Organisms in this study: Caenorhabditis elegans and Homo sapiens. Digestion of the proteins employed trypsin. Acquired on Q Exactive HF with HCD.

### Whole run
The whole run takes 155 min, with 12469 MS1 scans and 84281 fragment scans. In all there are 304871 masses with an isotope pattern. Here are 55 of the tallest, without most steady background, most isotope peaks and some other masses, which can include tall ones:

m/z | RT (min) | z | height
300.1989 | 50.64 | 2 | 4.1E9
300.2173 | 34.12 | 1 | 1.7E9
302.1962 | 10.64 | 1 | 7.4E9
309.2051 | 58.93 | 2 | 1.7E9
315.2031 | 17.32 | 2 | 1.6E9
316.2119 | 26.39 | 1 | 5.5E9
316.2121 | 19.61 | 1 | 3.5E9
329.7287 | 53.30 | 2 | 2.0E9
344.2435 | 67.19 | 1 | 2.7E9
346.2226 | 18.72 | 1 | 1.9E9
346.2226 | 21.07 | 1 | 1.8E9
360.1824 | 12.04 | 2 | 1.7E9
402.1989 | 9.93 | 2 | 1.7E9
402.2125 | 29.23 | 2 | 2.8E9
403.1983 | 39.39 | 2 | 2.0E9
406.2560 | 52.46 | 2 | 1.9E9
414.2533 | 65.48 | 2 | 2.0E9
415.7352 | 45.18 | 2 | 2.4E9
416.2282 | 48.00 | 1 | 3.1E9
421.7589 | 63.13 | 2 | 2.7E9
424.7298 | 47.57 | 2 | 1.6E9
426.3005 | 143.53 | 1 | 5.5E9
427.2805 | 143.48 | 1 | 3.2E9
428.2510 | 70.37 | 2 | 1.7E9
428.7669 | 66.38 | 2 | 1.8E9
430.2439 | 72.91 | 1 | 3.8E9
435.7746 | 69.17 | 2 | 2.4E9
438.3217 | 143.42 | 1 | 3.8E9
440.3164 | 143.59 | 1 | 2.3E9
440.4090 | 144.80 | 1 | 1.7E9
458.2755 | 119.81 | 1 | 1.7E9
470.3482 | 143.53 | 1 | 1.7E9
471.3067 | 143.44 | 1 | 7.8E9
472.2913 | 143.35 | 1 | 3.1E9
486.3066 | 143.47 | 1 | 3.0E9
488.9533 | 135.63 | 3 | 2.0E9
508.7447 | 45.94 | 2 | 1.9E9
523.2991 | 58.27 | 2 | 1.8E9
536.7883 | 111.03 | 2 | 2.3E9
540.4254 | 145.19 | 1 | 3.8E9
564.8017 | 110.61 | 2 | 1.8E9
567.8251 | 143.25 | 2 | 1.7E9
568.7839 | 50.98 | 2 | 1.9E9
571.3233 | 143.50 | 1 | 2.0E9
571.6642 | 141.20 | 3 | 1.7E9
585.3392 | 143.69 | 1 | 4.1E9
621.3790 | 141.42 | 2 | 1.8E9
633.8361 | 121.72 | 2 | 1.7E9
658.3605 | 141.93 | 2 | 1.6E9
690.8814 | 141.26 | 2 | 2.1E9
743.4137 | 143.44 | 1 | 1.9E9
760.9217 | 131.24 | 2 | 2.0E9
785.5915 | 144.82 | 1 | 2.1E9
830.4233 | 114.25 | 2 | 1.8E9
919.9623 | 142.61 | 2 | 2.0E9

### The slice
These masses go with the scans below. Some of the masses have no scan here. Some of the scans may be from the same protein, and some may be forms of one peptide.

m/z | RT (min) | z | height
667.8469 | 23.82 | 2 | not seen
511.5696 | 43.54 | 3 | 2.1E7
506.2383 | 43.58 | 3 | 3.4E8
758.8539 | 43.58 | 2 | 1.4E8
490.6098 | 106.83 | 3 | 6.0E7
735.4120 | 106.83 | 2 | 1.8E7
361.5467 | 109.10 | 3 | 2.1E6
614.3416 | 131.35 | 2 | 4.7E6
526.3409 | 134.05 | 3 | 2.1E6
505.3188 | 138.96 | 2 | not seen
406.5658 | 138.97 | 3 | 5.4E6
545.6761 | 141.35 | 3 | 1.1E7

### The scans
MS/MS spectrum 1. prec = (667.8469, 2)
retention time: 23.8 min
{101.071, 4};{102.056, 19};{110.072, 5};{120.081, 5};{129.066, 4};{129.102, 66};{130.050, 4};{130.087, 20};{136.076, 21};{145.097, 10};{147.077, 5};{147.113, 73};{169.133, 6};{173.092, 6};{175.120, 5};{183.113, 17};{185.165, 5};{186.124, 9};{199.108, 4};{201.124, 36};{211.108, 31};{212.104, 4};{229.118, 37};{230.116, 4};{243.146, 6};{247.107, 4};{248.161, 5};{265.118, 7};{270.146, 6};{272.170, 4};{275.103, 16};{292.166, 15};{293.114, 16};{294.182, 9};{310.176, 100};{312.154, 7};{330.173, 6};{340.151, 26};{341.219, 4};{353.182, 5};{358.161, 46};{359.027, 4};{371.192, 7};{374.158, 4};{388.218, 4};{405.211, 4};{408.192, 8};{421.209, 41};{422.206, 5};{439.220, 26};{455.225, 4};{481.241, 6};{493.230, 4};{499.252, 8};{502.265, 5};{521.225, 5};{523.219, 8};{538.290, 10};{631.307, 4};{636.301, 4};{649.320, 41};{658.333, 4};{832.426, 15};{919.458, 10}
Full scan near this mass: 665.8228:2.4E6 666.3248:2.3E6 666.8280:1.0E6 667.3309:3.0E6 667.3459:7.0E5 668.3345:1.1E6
Assigned peaks: y(1) at 147.113, y(2) at 248.161, y(3) at 408.192, y(4) at 523.219, y(5) at 636.301, y(7) at 832.426, y(8) at 919.458, b(2) at 173.092, b(3) at 230.116, b(6) at 502.265, y(1)-18 at 129.102, y(1)-17 at 130.087, b(3)-18 at 212.104, a(2) at 145.097, parent-18(2+) at 658.333
Peptide: ATGGKSPVIDC(cam)TK selected as M+1
Certainty: 0.99

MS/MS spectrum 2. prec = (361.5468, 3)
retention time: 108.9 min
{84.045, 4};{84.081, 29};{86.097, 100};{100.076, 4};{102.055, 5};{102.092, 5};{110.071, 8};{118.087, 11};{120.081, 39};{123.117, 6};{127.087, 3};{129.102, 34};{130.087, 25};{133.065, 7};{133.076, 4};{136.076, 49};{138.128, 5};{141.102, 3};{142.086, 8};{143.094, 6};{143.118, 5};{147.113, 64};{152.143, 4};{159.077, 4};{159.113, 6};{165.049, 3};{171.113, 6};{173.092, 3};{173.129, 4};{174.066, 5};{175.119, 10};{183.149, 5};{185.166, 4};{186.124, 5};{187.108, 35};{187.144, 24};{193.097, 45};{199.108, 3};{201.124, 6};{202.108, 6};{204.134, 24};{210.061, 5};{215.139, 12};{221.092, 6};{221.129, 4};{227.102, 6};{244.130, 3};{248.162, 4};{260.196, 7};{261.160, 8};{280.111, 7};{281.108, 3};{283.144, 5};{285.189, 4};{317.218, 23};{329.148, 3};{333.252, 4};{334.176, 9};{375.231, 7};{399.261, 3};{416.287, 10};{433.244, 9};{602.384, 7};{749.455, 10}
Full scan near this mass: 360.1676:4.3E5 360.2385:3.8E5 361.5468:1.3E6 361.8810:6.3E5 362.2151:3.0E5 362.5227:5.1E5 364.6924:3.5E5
Assigned peaks: y(1) at 147.113, y(2) at 204.134, y(3) at 317.218, y(3)(2+) at 159.113, y(4) at 416.287, y(5) at 602.384, y(6) at 749.455, y(6)(2+) at 375.231, b(2) at 171.113, b(3) at 334.176, y(1)-18 at 129.102, y(1)-17 at 130.087, y(2)-18 at 186.124, y(2)-17 at 187.108, y(4)-17 at 399.261, a(2) at 143.118, int. GY-28 at 193.097, int. GY at 221.092, int. FK(cm)V at 433.244, immonium K-17 at 84.081, immonium L/I at 86.097, immonium F at 120.081, immonium Y at 136.076
Peptide: LGYFK(cm)VLGK
Certainty: 0.75

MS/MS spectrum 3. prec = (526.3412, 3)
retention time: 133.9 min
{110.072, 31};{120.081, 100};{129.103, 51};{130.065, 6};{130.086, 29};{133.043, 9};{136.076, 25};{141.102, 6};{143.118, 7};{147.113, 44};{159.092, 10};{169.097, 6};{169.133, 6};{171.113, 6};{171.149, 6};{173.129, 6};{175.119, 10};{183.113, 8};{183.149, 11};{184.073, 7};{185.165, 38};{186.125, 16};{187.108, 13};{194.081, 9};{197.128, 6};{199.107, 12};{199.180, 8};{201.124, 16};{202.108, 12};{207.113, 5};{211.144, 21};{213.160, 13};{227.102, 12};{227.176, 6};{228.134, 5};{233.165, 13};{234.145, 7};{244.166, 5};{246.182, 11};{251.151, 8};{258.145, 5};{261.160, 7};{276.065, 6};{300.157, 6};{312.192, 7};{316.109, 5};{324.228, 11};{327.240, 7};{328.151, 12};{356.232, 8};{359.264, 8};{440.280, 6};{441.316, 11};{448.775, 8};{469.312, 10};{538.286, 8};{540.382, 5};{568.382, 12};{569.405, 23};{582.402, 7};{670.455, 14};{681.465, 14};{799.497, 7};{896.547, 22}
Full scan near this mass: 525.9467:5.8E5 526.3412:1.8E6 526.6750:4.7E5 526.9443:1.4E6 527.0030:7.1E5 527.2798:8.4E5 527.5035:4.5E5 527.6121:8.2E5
Assigned peaks: y(1) at 147.113, y(2) at 246.182, y(3) at 359.264, y(5) at 569.405, y(6) at 670.455, y(7) at 799.497, y(8) at 896.547, y(8)(2+) at 448.775, b(2) at 213.160, b(6) at 568.382, b(7) at 681.465, y(1)-18 at 129.103, y(1)-17 at 130.086, a(2) at 185.165, int. TPL at 312.192, int. LLP at 324.228, int. PET at 328.151, int. LGKG at 356.232, int. PETPL at 538.286
Peptide: VLGKGLLPETPLIVK
Certainty: 0.99

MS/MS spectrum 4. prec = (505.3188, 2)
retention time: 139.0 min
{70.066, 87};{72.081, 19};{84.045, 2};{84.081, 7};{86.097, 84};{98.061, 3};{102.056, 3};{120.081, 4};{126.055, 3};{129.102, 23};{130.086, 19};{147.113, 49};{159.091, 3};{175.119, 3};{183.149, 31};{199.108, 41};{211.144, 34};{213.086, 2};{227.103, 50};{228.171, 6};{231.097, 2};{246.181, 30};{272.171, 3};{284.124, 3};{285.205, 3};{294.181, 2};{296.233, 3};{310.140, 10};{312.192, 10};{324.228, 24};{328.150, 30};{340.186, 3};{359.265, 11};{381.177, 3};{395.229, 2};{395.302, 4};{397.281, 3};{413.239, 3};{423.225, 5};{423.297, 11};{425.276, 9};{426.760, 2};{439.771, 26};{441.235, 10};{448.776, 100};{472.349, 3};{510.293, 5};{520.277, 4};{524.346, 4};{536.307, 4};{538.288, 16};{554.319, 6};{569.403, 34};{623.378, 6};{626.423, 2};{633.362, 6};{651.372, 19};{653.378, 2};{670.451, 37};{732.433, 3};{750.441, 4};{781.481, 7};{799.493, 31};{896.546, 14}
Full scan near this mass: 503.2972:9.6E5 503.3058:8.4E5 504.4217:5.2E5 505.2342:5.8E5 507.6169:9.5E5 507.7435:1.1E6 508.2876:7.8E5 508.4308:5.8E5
Relative to scan 3, the neutral mass is about 567.38 Da lighter. The peaks in common include scan 3's y(1), y(2), y(3), y(5), y(6), y(7), y(8) and y(8)(2+).
Assigned peaks: y(1) at 147.113, y(2) at 246.181, y(3) at 359.265, y(4) at 472.349, y(5) at 569.403, y(5)(2+) at 285.205, y(6) at 670.451, y(7) at 799.493, y(8) at 896.546, y(8)(2+) at 448.776, b(2) at 211.144, b(3) at 340.186, b(4) at 441.235, b(5) at 538.288, b(6) at 651.372, y(1)-18 at 129.102, y(1)-17 at 130.086, y(2)-18 at 228.171, y(7)-18 at 781.481, y(8)-18(2+) at 439.771, b(4)-18 at 423.225, b(5)-18 at 520.277, b(6)-18 at 633.362, a(2) at 183.149, a(3) at 312.192, a(4) at 413.239, a(5) at 510.293, a(6) at 623.378, int. TP at 199.108, int. ET-18 at 213.086, int. PE at 227.103, int. ET at 231.097, int. PET-18 at 310.140, int. PLI at 324.228, int. PET at 328.150, int. PLIV at 423.297, int. TPLI at 425.276, immonium P at 70.066, immonium V at 72.081, immonium E-18 at 84.045, immonium K-17 at 84.081, immonium L/I at 86.097, immonium E at 102.056
Peptide: LPETPLIVK
Certainty: 0.99

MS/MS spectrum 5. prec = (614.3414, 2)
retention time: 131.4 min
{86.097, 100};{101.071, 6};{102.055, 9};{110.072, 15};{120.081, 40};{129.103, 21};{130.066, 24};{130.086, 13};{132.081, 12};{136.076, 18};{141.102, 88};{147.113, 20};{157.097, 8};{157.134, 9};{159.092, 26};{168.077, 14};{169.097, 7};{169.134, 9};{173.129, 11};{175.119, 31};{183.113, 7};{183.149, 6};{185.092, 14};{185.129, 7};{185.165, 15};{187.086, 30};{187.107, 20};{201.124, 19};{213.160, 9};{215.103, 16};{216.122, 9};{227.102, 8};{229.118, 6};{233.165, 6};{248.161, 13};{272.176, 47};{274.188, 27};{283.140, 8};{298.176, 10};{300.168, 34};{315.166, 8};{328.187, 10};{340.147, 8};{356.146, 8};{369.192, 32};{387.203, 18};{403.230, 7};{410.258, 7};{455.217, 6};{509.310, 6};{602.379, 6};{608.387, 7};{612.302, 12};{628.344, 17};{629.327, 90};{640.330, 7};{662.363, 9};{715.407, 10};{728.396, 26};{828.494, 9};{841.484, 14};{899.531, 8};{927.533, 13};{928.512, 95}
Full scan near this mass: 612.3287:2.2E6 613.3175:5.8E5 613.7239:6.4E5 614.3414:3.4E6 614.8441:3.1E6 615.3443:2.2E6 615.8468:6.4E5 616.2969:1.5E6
Assigned peaks: y(1) at 175.119, y(2) at 274.188, y(3) at 403.230, y(5) at 629.327, y(5)(2+) at 315.166, y(6) at 728.396, y(7) at 841.484, y(8) at 928.512, b(2) at 300.168, b(3) at 387.203, y(5)-17 at 612.302, b(3)-18 at 369.192, a(2) at 272.176, int. SL-28 at 173.129, int. SL-18 at 183.113, int. LV-28 at 185.165, int. SL at 201.124, int. LV at 213.160, int. PQ(deam) at 227.102, int. EV at 229.118, int. PQ(deam)E at 356.146, int. VPQ(deam)E at 455.217, immonium L/I at 86.097, immonium E at 102.055, immonium W at 159.092
Peptide: LWSLVPQ(deam)EVR
Certainty: 0.95

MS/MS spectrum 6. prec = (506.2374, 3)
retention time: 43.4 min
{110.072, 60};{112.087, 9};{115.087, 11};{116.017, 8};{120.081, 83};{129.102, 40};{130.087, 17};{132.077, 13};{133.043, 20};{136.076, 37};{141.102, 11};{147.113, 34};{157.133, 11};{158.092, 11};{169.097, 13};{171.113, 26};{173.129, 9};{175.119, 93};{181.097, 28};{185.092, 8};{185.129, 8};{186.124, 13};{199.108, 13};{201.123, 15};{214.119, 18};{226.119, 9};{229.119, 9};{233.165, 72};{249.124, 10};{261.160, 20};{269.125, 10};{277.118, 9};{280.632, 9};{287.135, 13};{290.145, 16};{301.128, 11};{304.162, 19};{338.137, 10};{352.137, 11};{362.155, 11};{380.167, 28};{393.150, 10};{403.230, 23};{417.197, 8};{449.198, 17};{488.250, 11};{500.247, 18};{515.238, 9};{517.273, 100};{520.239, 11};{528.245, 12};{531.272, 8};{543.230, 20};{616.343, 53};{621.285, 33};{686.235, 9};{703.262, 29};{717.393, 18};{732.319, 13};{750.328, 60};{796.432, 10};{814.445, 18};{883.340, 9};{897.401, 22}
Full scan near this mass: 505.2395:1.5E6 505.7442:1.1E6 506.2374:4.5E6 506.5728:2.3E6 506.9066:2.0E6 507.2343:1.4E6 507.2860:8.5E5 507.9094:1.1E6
Assigned peaks: y(1) at 175.119, y(2) at 304.162, y(3) at 403.230, y(4) at 517.273, y(5) at 616.343, y(6) at 717.393, y(7) at 814.445, b(3) at 380.167, b(4) at 543.230, b(5) at 703.262, b(5)(2+) at 352.137, y(1)-17 at 158.092, y(2)-17 at 287.135, y(4)-17 at 500.247, y(7)-18 at 796.432, b(3)-18 at 362.155, b(5)-17 at 686.235, a(4) at 515.238, int. PT-28 at 171.113, int. TV-28 at 173.129, int. PT-18 at 181.097, int. VN-28 at 186.124, int. PT at 199.108, int. TV at 201.123, int. VN at 214.119, int. VE at 229.119, int. HY at 301.128, immonium H at 110.072, immonium R-17 at 112.087, immonium C(cam) at 133.043, immonium Y at 136.076
Peptide: NQHYC(cam)PTVNVER
Certainty: 0.99

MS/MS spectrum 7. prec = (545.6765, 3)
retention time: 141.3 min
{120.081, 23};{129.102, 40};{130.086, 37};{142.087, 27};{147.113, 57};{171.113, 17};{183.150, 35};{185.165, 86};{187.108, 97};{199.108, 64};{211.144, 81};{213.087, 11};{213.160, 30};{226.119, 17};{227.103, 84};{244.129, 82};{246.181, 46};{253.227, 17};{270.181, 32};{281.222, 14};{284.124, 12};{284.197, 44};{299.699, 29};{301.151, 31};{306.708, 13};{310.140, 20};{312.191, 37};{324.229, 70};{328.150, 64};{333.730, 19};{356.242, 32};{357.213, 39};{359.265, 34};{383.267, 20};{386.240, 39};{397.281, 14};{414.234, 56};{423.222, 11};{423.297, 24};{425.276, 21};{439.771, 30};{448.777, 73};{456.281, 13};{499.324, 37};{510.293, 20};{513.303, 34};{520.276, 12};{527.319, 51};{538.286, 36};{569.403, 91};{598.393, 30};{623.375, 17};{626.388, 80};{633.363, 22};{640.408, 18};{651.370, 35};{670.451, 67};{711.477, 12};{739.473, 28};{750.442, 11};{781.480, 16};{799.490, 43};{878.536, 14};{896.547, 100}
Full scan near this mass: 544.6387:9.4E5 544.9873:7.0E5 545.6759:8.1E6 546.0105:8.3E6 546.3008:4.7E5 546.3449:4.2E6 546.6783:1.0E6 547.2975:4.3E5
Compared with scan 3, this peptide measures about 58.01 Da heavier. Shared peaks include scan 3's y(1), y(2), y(3), y(5), y(6), y(7), y(8) and y(8)(2+). Moved by the same mass: scan 3's b(6) to 626.388, b(7) to 739.473.
Assigned peaks: y(1) at 147.113, y(2) at 246.181, y(3) at 359.265, y(5) at 569.403, y(6) at 670.451, y(7) at 799.490, y(8) at 896.547, y(8)(2+) at 448.777, b(2) at 213.160, b(3) at 270.181, b(4) at 456.281, b(5) at 513.303, b(6) at 626.388, b(7) at 739.473, y(1)-18 at 129.102, y(1)-17 at 130.086, y(7)-18 at 781.480, y(8)-18 at 878.536, y(8)-18(2+) at 439.771, a(2) at 185.165, a(6) at 598.393, a(7) at 711.477, int. GLL at 284.197, int. GK(cm)G at 301.151, int. PET-18 at 310.140, int. TPL at 312.191, int. LLP at 324.229, int. PET at 328.150, int. LGK(cm) at 357.213, int. LGK(cm)G at 414.234, int. PLIV at 423.297, int. TPLI at 425.276, int. PETPL at 538.286, int. PETPLI at 651.370
Peptide: VLGK(cm)GLLPETPLIVK
Certainty: 0.75

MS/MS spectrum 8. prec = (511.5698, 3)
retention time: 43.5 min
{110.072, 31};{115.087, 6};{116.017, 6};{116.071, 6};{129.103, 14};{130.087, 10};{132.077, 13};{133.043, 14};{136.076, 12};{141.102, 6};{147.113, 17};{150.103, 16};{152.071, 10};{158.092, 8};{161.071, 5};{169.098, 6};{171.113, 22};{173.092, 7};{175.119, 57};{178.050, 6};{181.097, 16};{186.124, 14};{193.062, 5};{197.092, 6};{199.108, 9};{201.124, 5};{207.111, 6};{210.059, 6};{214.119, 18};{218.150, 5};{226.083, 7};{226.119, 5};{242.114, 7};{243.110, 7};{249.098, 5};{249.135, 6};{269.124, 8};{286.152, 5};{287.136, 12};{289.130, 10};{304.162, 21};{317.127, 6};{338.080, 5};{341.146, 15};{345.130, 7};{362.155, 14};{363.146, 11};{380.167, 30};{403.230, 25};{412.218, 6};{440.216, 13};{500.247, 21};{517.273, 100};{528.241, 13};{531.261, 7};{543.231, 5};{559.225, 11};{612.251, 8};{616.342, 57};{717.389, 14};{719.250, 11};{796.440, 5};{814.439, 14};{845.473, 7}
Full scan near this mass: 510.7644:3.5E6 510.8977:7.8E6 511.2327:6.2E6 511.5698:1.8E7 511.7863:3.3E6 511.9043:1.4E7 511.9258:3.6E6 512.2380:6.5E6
Assigned peaks: y(1) at 175.119, y(2) at 304.162, y(3) at 403.230, y(4) at 517.273, y(5) at 616.342, y(6) at 717.389, y(7) at 814.439, b(2) at 243.110, b(4) at 559.225, b(5) at 719.250, y(1)-17 at 158.092, y(2)-18 at 286.152, y(2)-17 at 287.136, y(4)-17 at 500.247, b(2)-17 at 226.083, int. PT-28 at 171.113, int. PT-18 at 181.097, int. VN-28 at 186.124, int. PT at 199.108, int. TV at 201.124, int. VN at 214.119, int. H(ox)Y-28 at 289.130, int. H(ox)Y at 317.127, int. PTVN at 412.218, immonium H at 110.072, immonium C(cam) at 133.043, immonium Y at 136.076
Peptide: NQH(ox)YC(cam)PTVNVER
Certainty: 0.25
Alternative assignments: NQHYC(cam)P(ox)TVNVER 0.15
Same sequence; the site is what is uncertain.

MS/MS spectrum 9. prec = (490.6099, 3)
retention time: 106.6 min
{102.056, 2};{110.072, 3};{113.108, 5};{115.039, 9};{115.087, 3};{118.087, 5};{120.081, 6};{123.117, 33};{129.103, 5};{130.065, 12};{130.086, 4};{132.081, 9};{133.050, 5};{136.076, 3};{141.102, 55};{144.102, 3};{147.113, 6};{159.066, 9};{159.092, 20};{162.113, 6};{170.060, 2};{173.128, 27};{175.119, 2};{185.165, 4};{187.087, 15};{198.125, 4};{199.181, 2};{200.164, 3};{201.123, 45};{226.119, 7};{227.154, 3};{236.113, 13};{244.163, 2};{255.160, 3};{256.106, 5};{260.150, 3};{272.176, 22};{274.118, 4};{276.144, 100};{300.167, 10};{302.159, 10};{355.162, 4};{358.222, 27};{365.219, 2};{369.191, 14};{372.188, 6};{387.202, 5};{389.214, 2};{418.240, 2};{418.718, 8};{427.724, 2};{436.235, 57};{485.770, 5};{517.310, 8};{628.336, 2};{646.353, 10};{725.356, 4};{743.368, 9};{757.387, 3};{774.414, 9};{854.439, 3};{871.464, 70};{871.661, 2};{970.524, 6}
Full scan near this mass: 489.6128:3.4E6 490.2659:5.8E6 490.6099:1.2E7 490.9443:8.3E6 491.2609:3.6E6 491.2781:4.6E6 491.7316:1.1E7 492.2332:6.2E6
Compared with scan 5, the neutral mass is about 242.14 Da heavier. Shared peaks include that scan's b(2) and b(3). Shifted by that mass, divided by the ion's charge: scan 5's y(5) to 871.464 (y(7) here), y(5)(2+) to 436.235 (y(7)(2+) here), y(6) to 970.524 (y(8) here).
Assigned peaks: y(1) at 147.113, y(3) at 418.240, y(4) at 517.310, y(5) at 646.353, y(6) at 774.414, y(7) at 871.464, y(7)(2+) at 436.235, y(8) at 970.524, y(8)(2+) at 485.770, b(2) at 300.167, b(3) at 387.202, y(1)-18 at 129.103, y(1)-17 at 130.086, y(5)-18 at 628.336, y(6)-17 at 757.387, y(7)-17 at 854.439, y(7)-17(2+) at 427.724, b(3)-18 at 369.191, a(2) at 272.176, int. PQE at 355.162, int. PQEVRD at 725.356, immonium E at 102.056, immonium W at 159.092
Peptide: LWSLVPQEVRDK
Certainty: 0.99

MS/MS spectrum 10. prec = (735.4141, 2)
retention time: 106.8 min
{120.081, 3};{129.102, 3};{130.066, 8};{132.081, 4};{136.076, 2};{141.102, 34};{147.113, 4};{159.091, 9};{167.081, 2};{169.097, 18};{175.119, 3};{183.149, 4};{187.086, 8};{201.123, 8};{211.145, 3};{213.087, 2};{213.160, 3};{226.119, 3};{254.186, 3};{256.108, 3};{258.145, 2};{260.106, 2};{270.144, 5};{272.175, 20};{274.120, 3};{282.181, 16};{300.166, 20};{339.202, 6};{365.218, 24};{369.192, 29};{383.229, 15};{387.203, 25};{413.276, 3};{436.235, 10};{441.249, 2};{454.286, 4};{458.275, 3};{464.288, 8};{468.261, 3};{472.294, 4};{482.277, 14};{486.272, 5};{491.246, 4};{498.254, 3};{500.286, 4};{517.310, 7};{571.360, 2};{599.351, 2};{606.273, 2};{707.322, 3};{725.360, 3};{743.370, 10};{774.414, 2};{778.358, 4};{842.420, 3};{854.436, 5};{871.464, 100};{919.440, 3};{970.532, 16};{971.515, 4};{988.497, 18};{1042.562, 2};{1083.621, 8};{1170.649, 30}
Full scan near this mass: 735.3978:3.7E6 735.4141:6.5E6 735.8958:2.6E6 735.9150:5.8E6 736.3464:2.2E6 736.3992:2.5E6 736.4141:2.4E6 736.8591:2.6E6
Same neutral mass as scan 9, at another charge and at about the same time. Shared peaks include scan 9's b(3), y(1), y(4), y(6), y(7), y(7)(2+) and y(8).
Assigned peaks: y(1) at 147.113, y(4) at 517.310, y(6) at 774.414, y(7) at 871.464, y(7)(2+) at 436.235, y(8) at 970.532, y(9) at 1083.621, y(10) at 1170.649, b(3) at 387.203, b(4) at 500.286, b(5) at 599.351, y(1)-18 at 129.102, y(7)-17 at 854.436, b(3)-18 at 369.192, b(4)-18 at 482.277, a(2) at 272.175, a(4) at 472.294, a(5) at 571.360, int. SL at 201.123, int. LV at 213.160, int. PQ at 226.119, int. WS-18 at 256.108, int. WS at 274.120, int. WSLV at 486.272, int. PQEVRD at 725.360, immonium W at 159.091
Peptide: LWSLVPQEVRDK
Certainty: 0.99

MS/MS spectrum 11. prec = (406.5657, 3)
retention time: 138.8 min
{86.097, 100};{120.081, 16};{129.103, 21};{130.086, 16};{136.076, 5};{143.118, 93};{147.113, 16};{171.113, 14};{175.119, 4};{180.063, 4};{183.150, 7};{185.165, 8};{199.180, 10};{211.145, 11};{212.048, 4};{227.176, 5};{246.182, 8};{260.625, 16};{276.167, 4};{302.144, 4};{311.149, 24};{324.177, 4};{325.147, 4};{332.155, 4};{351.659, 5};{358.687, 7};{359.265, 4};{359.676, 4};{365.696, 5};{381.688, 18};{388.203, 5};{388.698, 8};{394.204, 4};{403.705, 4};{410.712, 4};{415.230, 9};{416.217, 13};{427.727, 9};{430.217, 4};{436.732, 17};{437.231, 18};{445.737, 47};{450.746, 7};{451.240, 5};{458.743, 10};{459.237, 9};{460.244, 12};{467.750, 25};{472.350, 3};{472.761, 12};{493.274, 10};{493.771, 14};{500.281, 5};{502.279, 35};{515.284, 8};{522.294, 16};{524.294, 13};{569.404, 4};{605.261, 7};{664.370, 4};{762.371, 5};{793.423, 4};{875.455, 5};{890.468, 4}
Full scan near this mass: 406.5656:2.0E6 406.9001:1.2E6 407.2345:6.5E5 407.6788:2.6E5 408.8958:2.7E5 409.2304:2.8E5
Against scan 4, this peptide measures about 208.05 Da heavier. Recurring here: that scan's y(1), y(2), y(3), y(4) and y(5).
Assigned peaks: y(1) at 147.113, y(2) at 246.182, y(3) at 359.265, y(4) at 472.350, y(5) at 569.404, y(8)(2+) at 467.750, y(9)(2+) at 524.294, b(2) at 171.113, y(1)-18 at 129.103, y(1)-17 at 130.086, y(7)-17(2+) at 410.712, y(8)-18(2+) at 458.743, y(8)-17(2+) at 459.237, y(9)-18(2+) at 515.284, a(2) at 143.118, int. LP-28 at 183.150, int. LL-28 at 199.180, int. LP at 211.145, int. LL at 227.176, immonium L/I at 86.097
Peptide: GLLPETPLIVK and a calcium ion in place of two protons (+37.947 Da), position not fixed by the fragments
Certainty: 0.90

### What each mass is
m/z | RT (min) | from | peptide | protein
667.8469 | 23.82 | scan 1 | ATGGKSPVIDC(cam)TK selected as M+1 | rpl-27a
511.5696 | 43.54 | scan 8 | NQH(ox)YC(cam)PTVNVER (only a guess) | rpl-27a, if the peptide is right
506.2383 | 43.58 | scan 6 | NQHYC(cam)PTVNVER | rpl-27a
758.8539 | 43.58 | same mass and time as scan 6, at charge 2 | NQHYC(cam)PTVNVER | rpl-27a
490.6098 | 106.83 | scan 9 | LWSLVPQEVRDK | rpl-27a
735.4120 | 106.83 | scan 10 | LWSLVPQEVRDK | rpl-27a
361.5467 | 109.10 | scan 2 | LGYFK(cm)VLGK (uncertain) | rpl-27a, if the peptide is right
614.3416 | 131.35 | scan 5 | LWSLVPQ(deam)EVR | rpl-27a
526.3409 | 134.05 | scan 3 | VLGKGLLPETPLIVK | rpl-27a
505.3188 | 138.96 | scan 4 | LPETPLIVK | rpl-27a
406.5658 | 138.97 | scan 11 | GLLPETPLIVK and a calcium ion in place of two protons (+37.947 Da), position not fixed by the fragments | rpl-27a
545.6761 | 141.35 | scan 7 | VLGK(cm)GLLPETPLIVK (uncertain) | rpl-27a, if the peptide is right

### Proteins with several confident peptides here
- Scans 1, 3, 4, 5, 6, 9, 10 and 11: 7 peptides of Large ribosomal subunit protein uL15 (rpl-27a, Q9BKU5). These scans cover residues 66-102 and 108-122 of its 145 residues. Scans 2, 7 and 8 may belong here too.